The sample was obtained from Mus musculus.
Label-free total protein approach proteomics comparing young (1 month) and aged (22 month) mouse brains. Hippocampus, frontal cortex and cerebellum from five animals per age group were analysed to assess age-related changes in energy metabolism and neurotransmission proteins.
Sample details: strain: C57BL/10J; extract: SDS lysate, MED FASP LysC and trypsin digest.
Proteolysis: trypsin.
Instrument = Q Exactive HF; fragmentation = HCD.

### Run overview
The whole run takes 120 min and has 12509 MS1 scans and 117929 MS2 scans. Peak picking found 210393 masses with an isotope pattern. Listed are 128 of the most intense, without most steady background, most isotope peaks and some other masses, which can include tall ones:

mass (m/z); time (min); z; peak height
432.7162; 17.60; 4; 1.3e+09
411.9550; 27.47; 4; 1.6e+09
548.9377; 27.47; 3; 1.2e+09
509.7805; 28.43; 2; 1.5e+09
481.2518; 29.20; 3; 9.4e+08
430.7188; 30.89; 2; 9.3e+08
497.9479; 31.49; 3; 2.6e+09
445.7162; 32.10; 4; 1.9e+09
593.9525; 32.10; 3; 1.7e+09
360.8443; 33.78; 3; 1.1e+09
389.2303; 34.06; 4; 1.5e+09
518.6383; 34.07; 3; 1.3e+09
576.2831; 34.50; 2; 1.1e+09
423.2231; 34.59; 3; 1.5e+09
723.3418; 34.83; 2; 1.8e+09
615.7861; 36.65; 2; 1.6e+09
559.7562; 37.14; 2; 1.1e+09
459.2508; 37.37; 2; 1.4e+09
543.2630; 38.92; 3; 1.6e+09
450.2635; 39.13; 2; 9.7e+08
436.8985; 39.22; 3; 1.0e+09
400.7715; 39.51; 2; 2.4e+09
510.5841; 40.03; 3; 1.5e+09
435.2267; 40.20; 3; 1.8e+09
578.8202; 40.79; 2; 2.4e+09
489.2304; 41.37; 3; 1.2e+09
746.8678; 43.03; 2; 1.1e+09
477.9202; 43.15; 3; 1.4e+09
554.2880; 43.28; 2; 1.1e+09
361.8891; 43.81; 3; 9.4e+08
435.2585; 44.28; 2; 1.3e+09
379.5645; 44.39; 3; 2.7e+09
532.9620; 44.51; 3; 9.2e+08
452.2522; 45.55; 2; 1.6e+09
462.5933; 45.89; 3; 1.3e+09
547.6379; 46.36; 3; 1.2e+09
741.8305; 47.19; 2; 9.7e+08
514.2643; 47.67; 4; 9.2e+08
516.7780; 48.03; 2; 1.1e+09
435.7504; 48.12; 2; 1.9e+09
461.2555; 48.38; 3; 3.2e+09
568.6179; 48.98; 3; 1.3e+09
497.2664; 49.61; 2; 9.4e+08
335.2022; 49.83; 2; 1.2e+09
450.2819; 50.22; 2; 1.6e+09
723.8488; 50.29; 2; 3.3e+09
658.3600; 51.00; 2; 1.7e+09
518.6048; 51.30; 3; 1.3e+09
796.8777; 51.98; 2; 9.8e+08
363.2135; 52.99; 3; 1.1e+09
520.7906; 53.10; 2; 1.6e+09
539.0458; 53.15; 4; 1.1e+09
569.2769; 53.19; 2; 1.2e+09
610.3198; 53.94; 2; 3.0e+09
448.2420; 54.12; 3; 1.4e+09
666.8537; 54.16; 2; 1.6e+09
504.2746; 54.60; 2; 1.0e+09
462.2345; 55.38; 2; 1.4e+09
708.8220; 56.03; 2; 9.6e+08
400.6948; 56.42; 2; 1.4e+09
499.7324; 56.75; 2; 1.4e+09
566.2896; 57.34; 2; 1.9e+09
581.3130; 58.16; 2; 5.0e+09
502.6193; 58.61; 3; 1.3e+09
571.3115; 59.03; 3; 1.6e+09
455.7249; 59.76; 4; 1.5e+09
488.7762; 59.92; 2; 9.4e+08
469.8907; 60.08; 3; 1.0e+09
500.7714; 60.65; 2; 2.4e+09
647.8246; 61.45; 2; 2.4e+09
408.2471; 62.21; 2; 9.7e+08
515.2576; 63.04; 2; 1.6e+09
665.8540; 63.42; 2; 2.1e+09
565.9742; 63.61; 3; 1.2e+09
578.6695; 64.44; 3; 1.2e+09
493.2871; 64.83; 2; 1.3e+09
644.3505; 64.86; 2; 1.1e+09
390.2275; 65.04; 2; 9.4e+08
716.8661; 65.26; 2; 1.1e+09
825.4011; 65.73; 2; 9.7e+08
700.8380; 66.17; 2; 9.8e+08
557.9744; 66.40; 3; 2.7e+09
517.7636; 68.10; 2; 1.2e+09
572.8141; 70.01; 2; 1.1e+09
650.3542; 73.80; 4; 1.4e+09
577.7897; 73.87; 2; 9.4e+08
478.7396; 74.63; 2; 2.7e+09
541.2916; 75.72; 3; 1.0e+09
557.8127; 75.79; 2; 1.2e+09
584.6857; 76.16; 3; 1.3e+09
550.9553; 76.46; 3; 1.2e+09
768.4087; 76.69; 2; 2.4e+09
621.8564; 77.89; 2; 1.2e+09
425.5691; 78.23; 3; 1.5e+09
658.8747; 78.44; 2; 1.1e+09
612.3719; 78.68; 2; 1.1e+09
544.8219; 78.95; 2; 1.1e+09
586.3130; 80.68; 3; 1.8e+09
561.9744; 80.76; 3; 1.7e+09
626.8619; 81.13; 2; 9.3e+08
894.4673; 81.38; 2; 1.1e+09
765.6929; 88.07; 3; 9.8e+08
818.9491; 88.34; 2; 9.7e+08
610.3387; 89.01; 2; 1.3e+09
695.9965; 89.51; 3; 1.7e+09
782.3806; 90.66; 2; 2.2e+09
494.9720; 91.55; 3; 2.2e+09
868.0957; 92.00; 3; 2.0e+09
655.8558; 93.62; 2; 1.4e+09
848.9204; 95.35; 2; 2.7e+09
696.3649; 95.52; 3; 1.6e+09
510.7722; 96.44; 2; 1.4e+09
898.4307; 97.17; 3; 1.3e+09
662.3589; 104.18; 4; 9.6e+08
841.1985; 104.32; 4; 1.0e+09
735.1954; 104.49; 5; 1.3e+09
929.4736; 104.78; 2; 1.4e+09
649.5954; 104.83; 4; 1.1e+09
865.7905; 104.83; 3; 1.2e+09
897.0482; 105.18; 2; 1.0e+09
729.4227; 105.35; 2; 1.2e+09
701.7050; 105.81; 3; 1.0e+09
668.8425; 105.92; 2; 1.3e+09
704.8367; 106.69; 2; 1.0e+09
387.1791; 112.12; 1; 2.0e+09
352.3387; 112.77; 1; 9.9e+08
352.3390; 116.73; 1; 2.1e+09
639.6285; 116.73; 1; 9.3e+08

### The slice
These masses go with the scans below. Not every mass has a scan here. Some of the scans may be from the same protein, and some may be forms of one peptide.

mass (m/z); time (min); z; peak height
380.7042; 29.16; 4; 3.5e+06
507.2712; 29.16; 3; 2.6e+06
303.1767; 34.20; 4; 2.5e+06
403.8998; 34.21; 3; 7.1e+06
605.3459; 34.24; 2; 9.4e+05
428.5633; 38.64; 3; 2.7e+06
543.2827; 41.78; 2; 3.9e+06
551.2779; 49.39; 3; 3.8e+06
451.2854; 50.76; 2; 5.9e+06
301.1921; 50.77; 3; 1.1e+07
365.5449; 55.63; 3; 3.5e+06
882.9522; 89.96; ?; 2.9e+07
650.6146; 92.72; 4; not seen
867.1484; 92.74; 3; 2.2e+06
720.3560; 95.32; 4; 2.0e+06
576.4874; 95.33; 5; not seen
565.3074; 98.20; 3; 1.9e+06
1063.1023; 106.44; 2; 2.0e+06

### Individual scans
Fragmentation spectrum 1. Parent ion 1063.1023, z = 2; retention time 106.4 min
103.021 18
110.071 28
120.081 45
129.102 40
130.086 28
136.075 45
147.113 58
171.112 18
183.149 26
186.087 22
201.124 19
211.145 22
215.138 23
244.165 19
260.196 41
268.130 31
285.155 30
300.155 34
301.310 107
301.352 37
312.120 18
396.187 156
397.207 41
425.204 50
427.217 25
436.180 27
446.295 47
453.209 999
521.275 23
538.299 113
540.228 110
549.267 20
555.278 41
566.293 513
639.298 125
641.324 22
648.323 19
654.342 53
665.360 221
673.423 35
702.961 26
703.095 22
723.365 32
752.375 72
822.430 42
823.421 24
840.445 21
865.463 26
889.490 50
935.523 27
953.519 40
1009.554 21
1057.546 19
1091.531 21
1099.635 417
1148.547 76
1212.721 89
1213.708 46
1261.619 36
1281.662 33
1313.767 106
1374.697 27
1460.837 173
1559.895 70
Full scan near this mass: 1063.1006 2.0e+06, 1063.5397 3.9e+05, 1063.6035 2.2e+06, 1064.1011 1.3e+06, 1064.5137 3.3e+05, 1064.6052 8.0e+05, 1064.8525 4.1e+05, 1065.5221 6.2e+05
Peptide candidates:
1. LN[-17.0265]GQGLVFTLPLTDQVSVIK (40%)
2. LNGQ[-17.0265]GLVFTLPLTDQVSVIK (35%)
Positional isomers that this scan does not fully resolve.
From: Splicing factor 3A subunit 1 (Sf3a1, Q8K4Z5), if the peptide is right
Interpreted peaks (first sequence):
  147.113 y1
  260.196 y2
  446.295 y4
  673.423 y6
  889.490 y8
  1099.635 y10
  1212.721 y11
  1313.767 y12
  1460.837 y13
  1559.895 y14
  268.130 b3
  396.187 b4
  453.209 b5
  566.293 b6
  665.360 b7
  129.102 y1-H2O
  130.086 y1-NH3
  436.180 b5-NH3
  549.267 b6-NH3
  538.299 a6
  171.112 int(GL)
  183.149 int(LP-CO)
  186.087 int(GQ)
  211.145 int(LP)
  215.138 int(TL)
  427.217 int(PLTD)
  555.278 int(PLTDQ)
  654.342 int(PLTDQV)
  120.081 immonium F

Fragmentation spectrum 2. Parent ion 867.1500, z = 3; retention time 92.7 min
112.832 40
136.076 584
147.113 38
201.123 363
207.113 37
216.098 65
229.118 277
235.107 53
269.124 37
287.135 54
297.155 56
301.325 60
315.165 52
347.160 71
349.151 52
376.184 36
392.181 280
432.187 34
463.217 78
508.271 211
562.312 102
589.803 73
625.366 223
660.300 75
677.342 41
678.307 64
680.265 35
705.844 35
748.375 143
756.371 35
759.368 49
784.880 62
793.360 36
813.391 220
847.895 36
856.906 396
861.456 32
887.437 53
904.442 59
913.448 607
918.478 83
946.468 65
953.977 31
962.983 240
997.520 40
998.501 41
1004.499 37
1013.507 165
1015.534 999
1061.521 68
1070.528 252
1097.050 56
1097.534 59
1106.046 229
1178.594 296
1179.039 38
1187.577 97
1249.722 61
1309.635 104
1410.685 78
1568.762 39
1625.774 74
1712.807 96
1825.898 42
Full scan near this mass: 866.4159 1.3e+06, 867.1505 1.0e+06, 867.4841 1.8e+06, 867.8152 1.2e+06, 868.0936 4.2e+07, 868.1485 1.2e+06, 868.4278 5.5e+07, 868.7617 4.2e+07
Peptide candidates:
1. VPPPPETPMPPPLPPTPDQVIVRK (60%)
From: Splicing factor 3A subunit 1 (Sf3a1, Q8K4Z5), if the peptide is right
Interpreted peaks:
  147.113 y1
  1249.722 y11
  625.366 y11(2+)
  946.468 b9
Looks chimeric with: DLYANTVLSGGTTMYPGIADRMQK, charge 3, m/z 868.09; its peaks: b2 229.118, b3 392.181, b4 463.217, y4 562.312, y5 677.342, b6 678.307, y6 748.375, y7 861.456, y8 918.478, y9 1015.534, y10 1178.594, y11 1309.635, y12 1410.685, y14 1568.762, y15 1625.774, y16 1712.807, y17 1825.898

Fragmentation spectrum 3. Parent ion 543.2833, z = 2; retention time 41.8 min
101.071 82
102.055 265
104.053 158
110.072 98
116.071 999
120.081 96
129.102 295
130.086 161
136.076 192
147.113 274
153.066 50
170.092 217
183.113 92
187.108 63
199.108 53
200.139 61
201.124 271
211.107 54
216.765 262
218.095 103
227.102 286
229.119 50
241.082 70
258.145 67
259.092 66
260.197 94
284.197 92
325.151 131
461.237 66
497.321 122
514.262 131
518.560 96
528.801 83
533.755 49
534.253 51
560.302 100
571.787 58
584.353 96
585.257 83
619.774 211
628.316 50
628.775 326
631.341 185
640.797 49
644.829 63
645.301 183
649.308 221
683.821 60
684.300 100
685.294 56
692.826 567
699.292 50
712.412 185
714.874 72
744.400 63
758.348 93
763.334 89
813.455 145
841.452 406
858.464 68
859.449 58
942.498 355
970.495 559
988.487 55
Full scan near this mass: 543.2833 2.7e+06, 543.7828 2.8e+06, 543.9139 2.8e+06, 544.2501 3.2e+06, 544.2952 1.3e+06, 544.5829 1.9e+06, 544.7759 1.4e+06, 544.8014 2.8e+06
Peptide candidates:
1. GRLGLSQEEP (80%)
From: Maspardin (Spg21, Q9CQC8), if the peptide is right
Interpreted peaks:
  116.071 y1
  497.321 b5
  584.353 b6
  712.412 b7
  841.452 b8
  970.495 b9
  227.102 y2-H2O
  813.455 a8
  942.498 a9
  258.145 int(GLS)
  284.197 int(LGL)
  101.071 immonium Q
  102.055 immonium E

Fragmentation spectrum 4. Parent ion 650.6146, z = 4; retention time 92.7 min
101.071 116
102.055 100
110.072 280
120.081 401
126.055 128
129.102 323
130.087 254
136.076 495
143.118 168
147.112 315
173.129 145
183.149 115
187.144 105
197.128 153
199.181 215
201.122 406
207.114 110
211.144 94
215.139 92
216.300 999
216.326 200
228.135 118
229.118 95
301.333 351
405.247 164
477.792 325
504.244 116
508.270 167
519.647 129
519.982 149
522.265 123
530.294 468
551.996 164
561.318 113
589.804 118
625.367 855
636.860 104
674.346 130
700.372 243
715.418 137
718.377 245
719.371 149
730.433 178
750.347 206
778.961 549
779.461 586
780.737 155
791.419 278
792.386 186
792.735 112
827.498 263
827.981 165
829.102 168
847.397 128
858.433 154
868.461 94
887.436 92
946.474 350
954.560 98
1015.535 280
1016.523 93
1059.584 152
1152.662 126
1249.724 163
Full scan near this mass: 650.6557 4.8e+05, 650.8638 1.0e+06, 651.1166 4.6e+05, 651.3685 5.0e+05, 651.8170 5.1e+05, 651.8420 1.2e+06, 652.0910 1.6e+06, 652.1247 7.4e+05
Peptide candidates:
1. VPPPPETPMPPPLPPTPDQVIVRK (90%)
From: Splicing factor 3A subunit 1 (Sf3a1, Q8K4Z5)
Interpreted peaks:
  147.112 y1
  954.560 y8
  477.792 y8(2+)
  1152.662 y10
  1249.724 y11
  625.367 y11(2+)
  730.433 y13(2+)
  778.961 y14(2+)
  519.647 y14(3+)
  827.498 y15(2+)
  551.996 y15(3+)
  197.128 b2
  718.377 b7
  946.474 b9
  129.102 y1-H2O
  130.087 y1-NH3
  700.372 b7-H2O
  405.247 int(PPPL)
  101.071 immonium Q
  102.055 immonium E
  519.982 y14(3+)+i
  779.461 y14(2+)+i

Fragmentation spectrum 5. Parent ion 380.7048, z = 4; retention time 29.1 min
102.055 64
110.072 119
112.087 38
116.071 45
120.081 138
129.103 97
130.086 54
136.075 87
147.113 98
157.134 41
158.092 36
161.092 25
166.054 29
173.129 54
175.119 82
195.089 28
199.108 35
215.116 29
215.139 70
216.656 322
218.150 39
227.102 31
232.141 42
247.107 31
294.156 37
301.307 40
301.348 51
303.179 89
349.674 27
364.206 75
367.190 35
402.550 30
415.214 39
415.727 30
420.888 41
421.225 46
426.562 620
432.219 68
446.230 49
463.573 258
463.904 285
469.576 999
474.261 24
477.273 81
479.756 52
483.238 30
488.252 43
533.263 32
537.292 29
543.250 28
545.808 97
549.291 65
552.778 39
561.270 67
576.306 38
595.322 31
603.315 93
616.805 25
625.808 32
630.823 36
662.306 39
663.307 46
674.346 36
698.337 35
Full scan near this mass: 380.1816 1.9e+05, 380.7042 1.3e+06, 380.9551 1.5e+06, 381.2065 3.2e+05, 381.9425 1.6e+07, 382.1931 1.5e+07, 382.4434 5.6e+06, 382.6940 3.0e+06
Peptide candidates:
1. LEYRQRLEEAGR (99%)
From: ADP-ribosylhydrolase ARH1 (Adprh, P54923)
Interpreted peaks:
  175.119 y1
  232.141 y2
  303.179 y3
  432.219 y4
  674.346 y6
  415.727 y7(2+)
  479.756 y8(2+)
  426.562 y10(3+)
  469.576 y11(3+)
  158.092 y1-NH3
  215.116 y2-NH3
  543.250 y5-H2O
  549.291 y9-NH3(2+)
  630.823 y10-NH3(2+)
  215.139 a2
  102.055 immonium E
  112.087 immonium R-NH3
  136.075 immonium Y

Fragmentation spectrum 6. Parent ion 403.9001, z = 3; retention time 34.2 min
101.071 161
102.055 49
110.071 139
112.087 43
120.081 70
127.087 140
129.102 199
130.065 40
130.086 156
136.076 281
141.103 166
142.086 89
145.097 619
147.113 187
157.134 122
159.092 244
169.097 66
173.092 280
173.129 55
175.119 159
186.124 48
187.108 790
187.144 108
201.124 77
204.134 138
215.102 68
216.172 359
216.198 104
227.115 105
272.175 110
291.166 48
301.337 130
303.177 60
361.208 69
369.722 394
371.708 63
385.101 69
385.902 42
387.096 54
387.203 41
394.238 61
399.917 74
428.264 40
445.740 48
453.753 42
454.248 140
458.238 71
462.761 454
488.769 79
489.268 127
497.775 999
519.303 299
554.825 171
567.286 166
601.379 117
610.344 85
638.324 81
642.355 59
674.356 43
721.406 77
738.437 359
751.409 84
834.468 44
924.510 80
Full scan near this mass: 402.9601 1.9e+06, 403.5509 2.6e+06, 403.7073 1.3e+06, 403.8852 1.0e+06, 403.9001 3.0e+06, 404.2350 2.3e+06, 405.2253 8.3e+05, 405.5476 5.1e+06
Peptide candidates:
1. TALWHRLQGK (99%)
From: Rab-like protein 6 (Rabl6, Q5U3K5)
Interpreted peaks:
  147.113 y1
  204.134 y2
  601.379 y5
  738.437 y6
  369.722 y6(2+)
  924.510 y7
  462.761 y7(2+)
  519.303 y8(2+)
  554.825 y9(2+)
  173.092 b2
  129.102 y1-H2O
  130.086 y1-NH3
  186.124 y2-H2O
  187.108 y2-NH3
  721.406 y6-NH3
  361.208 y6-NH3(2+)
  454.248 b4-H2O
  145.097 a2
  101.071 immonium Q
  110.071 immonium H
  112.087 immonium R-NH3
  159.092 immonium W
Looks chimeric with: DVSRLAYTQR, charge 3, m/z 403.55; its peaks: y1 175.119, b2 215.102, y2 303.177, b4 458.238, y4 567.286, y5 638.324, b6 642.355, y6 751.409

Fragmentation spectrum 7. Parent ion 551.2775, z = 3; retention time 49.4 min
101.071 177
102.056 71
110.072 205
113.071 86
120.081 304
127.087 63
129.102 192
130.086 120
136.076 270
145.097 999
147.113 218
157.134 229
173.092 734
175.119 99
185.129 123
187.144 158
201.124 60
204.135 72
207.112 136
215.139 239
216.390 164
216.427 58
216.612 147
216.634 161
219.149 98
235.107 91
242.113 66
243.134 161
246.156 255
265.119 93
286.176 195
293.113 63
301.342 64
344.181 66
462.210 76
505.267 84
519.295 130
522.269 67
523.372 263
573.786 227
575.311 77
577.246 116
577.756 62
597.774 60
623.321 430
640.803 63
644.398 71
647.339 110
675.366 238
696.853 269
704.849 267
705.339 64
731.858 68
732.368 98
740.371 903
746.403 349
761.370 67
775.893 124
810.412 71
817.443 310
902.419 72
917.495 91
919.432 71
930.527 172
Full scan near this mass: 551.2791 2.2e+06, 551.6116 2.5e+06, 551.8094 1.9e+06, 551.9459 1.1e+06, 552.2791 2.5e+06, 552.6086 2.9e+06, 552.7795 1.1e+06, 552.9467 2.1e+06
Peptide candidates:
1. TASFVARNGPEFEAR (99%)
From: Splicing factor 3A subunit 1 (Sf3a1, Q8K4Z5)
Interpreted peaks:
  175.119 y1
  246.156 y2
  522.269 y4
  919.432 y8
  573.786 y10(2+)
  623.321 y11(2+)
  696.853 y12(2+)
  740.371 y13(2+)
  775.893 y14(2+)
  173.092 b2
  731.858 y13-NH3(2+)
  242.113 b3-H2O
  145.097 a2
  207.112 int(SF-CO)
  235.107 int(SF)
  102.056 immonium E
  120.081 immonium F
Looks chimeric with: TALAAGLSAAEK, charge 2, m/z 551.81; its peaks: y1 147.113, b3 286.176, y7 675.366, y8 746.403, y9 817.443, y10 930.527

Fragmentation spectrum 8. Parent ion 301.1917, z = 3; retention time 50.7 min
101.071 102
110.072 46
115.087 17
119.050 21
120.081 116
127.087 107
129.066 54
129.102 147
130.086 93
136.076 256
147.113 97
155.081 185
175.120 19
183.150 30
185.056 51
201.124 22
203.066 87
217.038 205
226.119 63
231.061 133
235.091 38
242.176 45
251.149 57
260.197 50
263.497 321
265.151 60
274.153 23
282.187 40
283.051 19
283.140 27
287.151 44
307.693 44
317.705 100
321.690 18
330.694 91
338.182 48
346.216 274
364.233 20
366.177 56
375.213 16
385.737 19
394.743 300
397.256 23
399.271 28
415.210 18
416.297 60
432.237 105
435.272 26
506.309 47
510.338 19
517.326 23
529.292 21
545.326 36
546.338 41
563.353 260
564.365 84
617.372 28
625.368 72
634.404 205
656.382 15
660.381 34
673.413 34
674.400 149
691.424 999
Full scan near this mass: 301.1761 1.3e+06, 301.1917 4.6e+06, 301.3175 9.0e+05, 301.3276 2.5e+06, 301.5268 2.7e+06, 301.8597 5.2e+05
Peptide candidates:
1. LPGAFRLK (99%)
From: Rab-like protein 6 (Rabl6, Q5U3K5)
Interpreted peaks:
  147.113 y1
  260.197 y2
  416.297 y3
  282.187 y4(2+)
  634.404 y5
  317.705 y5(2+)
  691.424 y6
  346.216 y6(2+)
  394.743 y7(2+)
  263.497 y7(3+)
  321.690 b6(2+)
  129.102 y1-H2O
  130.086 y1-NH3
  399.271 y3-NH3
  546.338 y4-NH3
  617.372 y5-NH3
  674.400 y6-NH3
  183.150 a2
  101.071 int(GA-CO)
  127.087 int(PG-CO)
  129.066 int(GA)
  155.081 int(PG)
  226.119 int(PGA)
  375.213 int(AFR)
  432.237 int(GAFR)
  529.292 int(PGAFR)
  120.081 immonium F

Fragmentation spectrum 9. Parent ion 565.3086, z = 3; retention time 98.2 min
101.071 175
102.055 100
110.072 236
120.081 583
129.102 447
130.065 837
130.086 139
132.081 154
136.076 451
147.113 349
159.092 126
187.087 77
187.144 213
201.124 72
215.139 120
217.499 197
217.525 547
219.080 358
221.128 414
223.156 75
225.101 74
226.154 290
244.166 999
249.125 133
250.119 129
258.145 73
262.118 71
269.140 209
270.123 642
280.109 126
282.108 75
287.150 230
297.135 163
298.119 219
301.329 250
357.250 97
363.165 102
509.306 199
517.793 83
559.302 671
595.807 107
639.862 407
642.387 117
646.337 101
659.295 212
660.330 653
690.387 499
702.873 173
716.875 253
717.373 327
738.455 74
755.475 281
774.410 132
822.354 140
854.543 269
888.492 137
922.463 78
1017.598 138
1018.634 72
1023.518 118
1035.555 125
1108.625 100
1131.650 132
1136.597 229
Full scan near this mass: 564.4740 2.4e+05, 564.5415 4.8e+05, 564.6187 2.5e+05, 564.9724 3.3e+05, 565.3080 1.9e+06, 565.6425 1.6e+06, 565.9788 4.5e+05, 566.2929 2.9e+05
Peptide candidates:
1. QWTFNYVLRELPK (99%)
From: Rab-like protein 6 (Rabl6, Q5U3K5)
Interpreted peaks:
  147.113 y1
  244.166 y2
  357.250 y3
  642.387 y5
  755.475 y6
  854.543 y7
  1017.598 y8
  509.306 y8(2+)
  1131.650 y9
  639.862 y10(2+)
  690.387 y11(2+)
  774.410 b12(2+)
  129.102 y1-H2O
  130.086 y1-NH3
  226.154 y2-H2O
  738.455 y6-NH3
  297.135 b2-H2O
  298.119 b2-NH3
  659.295 b5-H2O
  822.354 b6-H2O
  595.807 b9-H2O(2+)
  660.330 b10-H2O(2+)
  716.875 b11-H2O(2+)
  101.071 a1
  287.150 a2
  559.302 p-H2O(3+)
  221.128 int(TF-CO)
  249.125 int(TF)
  262.118 int(FN)
  363.165 int(TFN)
  102.055 immonium E
  120.081 immonium F
  136.076 immonium Y
  159.092 immonium W
  717.373 b11-H2O(2+)+i

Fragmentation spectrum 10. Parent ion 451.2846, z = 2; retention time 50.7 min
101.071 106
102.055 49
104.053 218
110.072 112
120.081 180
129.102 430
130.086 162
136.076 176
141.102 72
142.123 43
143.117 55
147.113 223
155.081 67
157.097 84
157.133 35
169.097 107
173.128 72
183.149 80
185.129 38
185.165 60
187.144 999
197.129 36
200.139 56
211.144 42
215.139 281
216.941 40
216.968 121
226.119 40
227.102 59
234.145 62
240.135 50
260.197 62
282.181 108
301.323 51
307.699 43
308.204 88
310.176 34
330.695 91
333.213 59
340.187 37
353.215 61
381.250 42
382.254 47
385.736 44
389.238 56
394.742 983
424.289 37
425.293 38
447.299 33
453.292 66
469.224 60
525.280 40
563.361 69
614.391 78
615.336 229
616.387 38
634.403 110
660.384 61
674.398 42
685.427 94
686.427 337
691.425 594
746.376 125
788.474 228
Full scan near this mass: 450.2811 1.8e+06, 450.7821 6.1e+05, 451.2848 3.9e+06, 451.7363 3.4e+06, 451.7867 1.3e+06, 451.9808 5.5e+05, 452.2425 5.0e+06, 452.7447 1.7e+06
Same neutral mass as scan 8, in a different charge state and at about the same time. The peaks in common include scan 8's y1, y2, y5, y6 and y7(2+).
Peptide candidates:
1. LPGAFRLK (99%)
From: Rab-like protein 6 (Rabl6, Q5U3K5)
Interpreted peaks:
  147.113 y1
  260.197 y2
  563.361 y4
  634.403 y5
  691.425 y6
  788.474 y7
  394.742 y7(2+)
  211.144 b2
  129.102 y1-H2O
  130.086 y1-NH3
  674.398 y6-NH3
  183.149 a2
  226.119 int(PGA)
  120.081 immonium F

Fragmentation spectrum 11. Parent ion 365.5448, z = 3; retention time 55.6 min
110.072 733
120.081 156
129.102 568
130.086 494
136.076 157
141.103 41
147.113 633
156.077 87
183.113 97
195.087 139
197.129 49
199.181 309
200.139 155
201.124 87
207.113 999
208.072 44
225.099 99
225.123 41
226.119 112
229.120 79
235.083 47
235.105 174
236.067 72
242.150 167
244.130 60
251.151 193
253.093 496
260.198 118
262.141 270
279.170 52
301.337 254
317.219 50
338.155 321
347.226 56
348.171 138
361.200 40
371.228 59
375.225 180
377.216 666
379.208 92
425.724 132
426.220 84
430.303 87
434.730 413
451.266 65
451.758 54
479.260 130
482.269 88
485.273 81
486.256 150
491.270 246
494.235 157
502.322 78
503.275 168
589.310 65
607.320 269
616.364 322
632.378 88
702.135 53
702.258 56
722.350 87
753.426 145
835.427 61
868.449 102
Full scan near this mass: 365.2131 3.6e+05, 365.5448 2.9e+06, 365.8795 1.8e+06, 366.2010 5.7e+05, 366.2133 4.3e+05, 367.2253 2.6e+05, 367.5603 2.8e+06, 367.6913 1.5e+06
Peptide candidates:
1. LLDHLQLDK (99%)
From: Maspardin (Spg21, Q9CQC8)
Interpreted peaks:
  147.113 y1
  262.141 y2
  375.225 y3
  503.275 y4
  616.364 y5
  753.426 y6
  377.216 y6(2+)
  868.449 y7
  434.730 y7(2+)
  491.270 y8(2+)
  479.260 b4
  129.102 y1-H2O
  130.086 y1-NH3
  244.130 y2-H2O
  485.273 y4-H2O
  486.256 y4-NH3
  425.724 y7-H2O(2+)
  426.220 y7-NH3(2+)
  482.269 y8-H2O(2+)
  199.181 a2
  451.266 a4
  201.124 int(LD-CO)
  225.099 int(DH-CO)
  229.120 int(LD)
  242.150 int(LQ)
  251.151 int(HL)
  253.093 int(DH)
  379.208 int(HLQ)
  494.235 int(DHLQ)
  110.072 immonium H

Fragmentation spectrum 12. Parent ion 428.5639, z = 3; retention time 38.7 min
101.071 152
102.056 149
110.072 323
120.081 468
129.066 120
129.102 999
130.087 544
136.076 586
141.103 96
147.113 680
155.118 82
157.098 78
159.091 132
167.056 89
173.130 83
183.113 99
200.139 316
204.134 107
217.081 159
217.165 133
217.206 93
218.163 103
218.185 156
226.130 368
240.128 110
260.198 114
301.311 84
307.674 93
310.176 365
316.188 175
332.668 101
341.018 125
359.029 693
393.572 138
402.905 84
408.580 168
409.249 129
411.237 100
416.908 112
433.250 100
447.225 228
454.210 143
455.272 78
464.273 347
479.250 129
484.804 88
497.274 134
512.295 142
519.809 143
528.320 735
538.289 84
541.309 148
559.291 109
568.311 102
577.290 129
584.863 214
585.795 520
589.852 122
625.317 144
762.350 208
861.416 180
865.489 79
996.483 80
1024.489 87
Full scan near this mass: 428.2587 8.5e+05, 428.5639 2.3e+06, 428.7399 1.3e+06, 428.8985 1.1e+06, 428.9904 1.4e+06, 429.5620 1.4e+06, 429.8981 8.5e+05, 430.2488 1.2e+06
Peptide candidates:
1. IGRGQFSEVYK (99%)
From: Serine/threonine-protein kinase Nek6 (Nek6, Q9ES70)
Interpreted peaks:
  147.113 y1
  310.176 y2
  409.249 y3
  538.289 y4
  625.317 y5
  585.795 y10(2+)
  512.295 b5
  129.102 y1-H2O
  130.087 y1-NH3
  577.290 y10-NH3(2+)
  479.250 b9-NH3(2+)
  101.071 immonium Q
  102.056 immonium E
  120.081 immonium F
  136.076 immonium Y

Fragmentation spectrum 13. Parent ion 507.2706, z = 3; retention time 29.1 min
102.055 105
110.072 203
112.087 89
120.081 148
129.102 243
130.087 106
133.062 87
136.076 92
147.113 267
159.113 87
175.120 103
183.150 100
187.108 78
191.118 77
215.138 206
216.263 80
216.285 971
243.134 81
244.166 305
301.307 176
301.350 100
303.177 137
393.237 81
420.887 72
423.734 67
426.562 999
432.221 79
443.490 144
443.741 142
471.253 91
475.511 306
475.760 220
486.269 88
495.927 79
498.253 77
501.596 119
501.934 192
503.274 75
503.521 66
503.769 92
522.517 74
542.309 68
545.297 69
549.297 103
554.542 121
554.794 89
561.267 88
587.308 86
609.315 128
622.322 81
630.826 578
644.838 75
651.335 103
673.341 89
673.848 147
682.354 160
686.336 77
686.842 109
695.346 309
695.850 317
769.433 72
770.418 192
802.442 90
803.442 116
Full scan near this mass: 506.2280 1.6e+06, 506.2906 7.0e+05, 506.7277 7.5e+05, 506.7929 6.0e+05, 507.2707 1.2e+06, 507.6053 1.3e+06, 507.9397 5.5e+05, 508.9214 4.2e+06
The same neutral mass as scan 5, at another charge and at about the same time. Recurring here: that scan's y1, y3, y4 and y10(3+).
Peptide candidates:
1. LEYRQRLEEAGR (99%)
From: ADP-ribosylhydrolase ARH1 (Adprh, P54923)
Interpreted peaks:
  175.120 y1
  303.177 y3
  432.221 y4
  561.267 y5
  426.562 y10(3+)
  243.134 b2
  423.734 b6(2+)
  609.315 b9(2+)
  644.838 b10(2+)
  673.341 b11(2+)
  471.253 y8-NH3(2+)
  549.297 y9-NH3(2+)
  630.826 y10-NH3(2+)
  695.346 y11-NH3(2+)
  215.138 a2
  501.596 p-NH3(3+)
  102.055 immonium E
  112.087 immonium R-NH3
  136.076 immonium Y
  501.934 p-NH3(3+)+i
  695.850 y11-NH3(2+)+i

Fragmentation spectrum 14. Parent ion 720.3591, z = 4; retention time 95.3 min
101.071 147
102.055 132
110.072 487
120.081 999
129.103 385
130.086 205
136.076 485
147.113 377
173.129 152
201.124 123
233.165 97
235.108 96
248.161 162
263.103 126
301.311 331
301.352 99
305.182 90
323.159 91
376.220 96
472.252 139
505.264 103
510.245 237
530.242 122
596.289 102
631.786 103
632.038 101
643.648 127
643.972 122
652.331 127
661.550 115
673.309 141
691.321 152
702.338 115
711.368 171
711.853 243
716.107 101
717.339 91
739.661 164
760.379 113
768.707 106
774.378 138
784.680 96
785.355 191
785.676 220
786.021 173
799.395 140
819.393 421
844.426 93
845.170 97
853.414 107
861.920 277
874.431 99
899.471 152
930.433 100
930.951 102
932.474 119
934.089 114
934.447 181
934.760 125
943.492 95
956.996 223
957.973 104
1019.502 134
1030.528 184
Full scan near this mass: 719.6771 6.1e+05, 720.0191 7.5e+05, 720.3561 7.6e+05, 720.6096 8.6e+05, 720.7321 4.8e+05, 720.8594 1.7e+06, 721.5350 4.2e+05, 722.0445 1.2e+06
Peptide candidates:
1. EQRNYQFDFLRPQHSLFNYFTK (99%)
From: Splicing factor 3A subunit 1 (Sf3a1, Q8K4Z5)
Interpreted peaks:
  147.113 y1
  248.161 y2
  819.393 y6
  932.474 y7
  1019.502 y8
  899.471 y14(2+)
  956.996 y15(2+)
  874.431 y20(3+)
  691.321 b5
  861.920 b13(2+)
  930.433 b14(2+)
  1030.528 b16(2+)
  774.378 b18(3+)
  129.103 y1-H2O
  130.086 y1-NH3
  760.379 y12-H2O(2+)
  510.245 b4-H2O
  673.309 b5-H2O
  853.414 b13-NH3(2+)
  102.055 a1
  716.107 p-NH3(4+)
  173.129 int(SL-CO)
  201.124 int(SL)
  235.108 int(FD-CO)
  263.103 int(FD)
  101.071 immonium Q
  110.072 immonium H
  120.081 immonium F
  136.076 immonium Y

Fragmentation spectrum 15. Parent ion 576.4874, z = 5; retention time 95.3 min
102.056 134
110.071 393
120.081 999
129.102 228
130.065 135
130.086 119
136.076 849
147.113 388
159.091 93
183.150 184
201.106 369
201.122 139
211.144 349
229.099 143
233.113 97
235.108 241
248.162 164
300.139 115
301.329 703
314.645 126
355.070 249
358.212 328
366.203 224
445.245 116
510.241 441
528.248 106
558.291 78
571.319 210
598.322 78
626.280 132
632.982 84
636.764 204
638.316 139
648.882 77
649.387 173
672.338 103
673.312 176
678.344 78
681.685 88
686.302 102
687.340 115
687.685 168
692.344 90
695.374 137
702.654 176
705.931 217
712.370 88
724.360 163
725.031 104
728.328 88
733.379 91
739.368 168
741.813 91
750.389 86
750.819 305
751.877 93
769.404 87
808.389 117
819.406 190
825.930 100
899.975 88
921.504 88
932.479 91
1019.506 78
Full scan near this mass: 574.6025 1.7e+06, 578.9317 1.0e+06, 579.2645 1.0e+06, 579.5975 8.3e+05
Same neutral mass as scan 14, at another charge and at about the same time. Recurring here: that scan's y1, y2, y6, y7 and y8.
Peptide candidates:
1. EQRNYQFDFLRPQHSLFNYFTK (99%)
From: Splicing factor 3A subunit 1 (Sf3a1, Q8K4Z5)
Interpreted peaks:
  147.113 y1
  248.162 y2
  558.291 y4
  672.338 y5
  819.406 y6
  932.479 y7
  1019.506 y8
  769.404 y12(2+)
  825.930 y13(2+)
  638.316 y15(3+)
  528.248 b4
  687.340 b16(3+)
  129.102 y1-H2O
  130.086 y1-NH3
  510.241 b4-H2O
  673.312 b5-H2O
  102.056 a1
  110.071 immonium H
  120.081 immonium F
  136.076 immonium Y

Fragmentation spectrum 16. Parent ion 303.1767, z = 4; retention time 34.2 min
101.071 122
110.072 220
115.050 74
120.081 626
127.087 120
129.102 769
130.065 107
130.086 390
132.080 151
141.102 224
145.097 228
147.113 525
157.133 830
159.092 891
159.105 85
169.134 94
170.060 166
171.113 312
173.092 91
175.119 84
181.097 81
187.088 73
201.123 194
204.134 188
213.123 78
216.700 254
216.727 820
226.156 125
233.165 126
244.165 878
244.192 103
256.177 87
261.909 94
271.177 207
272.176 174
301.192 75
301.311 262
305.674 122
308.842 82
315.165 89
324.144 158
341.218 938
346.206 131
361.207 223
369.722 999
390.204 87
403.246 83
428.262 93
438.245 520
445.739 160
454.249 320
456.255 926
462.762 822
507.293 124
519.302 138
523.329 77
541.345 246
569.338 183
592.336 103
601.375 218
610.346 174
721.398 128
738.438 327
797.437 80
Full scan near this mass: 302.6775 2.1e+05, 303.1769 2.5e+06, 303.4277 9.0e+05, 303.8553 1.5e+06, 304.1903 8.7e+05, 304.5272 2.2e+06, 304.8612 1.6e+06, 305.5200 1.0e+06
Same neutral mass as scan 6, in a different charge state and at about the same time. Recurring here: that scan's b2, y1, y2, y5, y6, y6(2+), y7(2+) and y8(2+).
Peptide candidates:
1. TALWHRLQGK (99%)
From: Rab-like protein 6 (Rabl6, Q5U3K5)
Interpreted peaks:
  147.113 y1
  204.134 y2
  601.375 y5
  301.192 y5(2+)
  738.438 y6
  369.722 y6(2+)
  462.762 y7(2+)
  308.842 y7(3+)
  519.302 y8(2+)
  173.092 b2
  129.102 y1-H2O
  130.086 y1-NH3
  315.165 y3-NH3
  721.398 y6-NH3
  361.207 y6-NH3(2+)
  454.249 b4-H2O
  145.097 a2
  101.071 immonium Q
  110.072 immonium H
  159.092 immonium W

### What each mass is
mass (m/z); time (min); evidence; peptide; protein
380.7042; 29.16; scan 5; LEYRQRLEEAGR; Adprh
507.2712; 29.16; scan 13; LEYRQRLEEAGR; Adprh
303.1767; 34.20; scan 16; TALWHRLQGK; Rabl6
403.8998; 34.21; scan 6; TALWHRLQGK; Rabl6
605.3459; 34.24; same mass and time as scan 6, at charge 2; TALWHRLQGK; Rabl6
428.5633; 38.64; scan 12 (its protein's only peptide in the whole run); IGRGQFSEVYK; Nek6 (rests on one peptide)
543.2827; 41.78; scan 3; GRLGLSQEEP (uncertain); Spg21, if the peptide is right
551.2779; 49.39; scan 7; TASFVARNGPEFEAR; Sf3a1
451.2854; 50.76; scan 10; LPGAFRLK; Rabl6
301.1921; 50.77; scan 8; LPGAFRLK; Rabl6
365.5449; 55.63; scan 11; LLDHLQLDK; Spg21
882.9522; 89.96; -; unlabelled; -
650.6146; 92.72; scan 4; VPPPPETPMPPPLPPTPDQVIVRK; Sf3a1
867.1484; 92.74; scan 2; VPPPPETPMPPPLPPTPDQVIVRK (uncertain); Sf3a1, if the peptide is right
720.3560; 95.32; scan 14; EQRNYQFDFLRPQHSLFNYFTK; Sf3a1
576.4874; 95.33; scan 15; EQRNYQFDFLRPQHSLFNYFTK; Sf3a1
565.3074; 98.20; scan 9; QWTFNYVLRELPK; Rabl6
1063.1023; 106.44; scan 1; LN[-17.0265]GQGLVFTLPLTDQVSVIK (only a guess); Sf3a1, if the peptide is right

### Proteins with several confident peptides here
- Scans 4, 7, 14 and 15: 3 peptides of Splicing factor 3A subunit 1 (Sf3a1, Q8K4Z5). These scans cover residues 56-70, 189-210 and 366-389 of its 791 residues. Scans 1 and 2 may belong here too.
- Scans 6, 8, 9, 10 and 16: 3 peptides of Rab-like protein 6 (Rabl6, Q5U3K5). These scans cover residues 57-66, 152-164 and 612-619 of its 725 residues.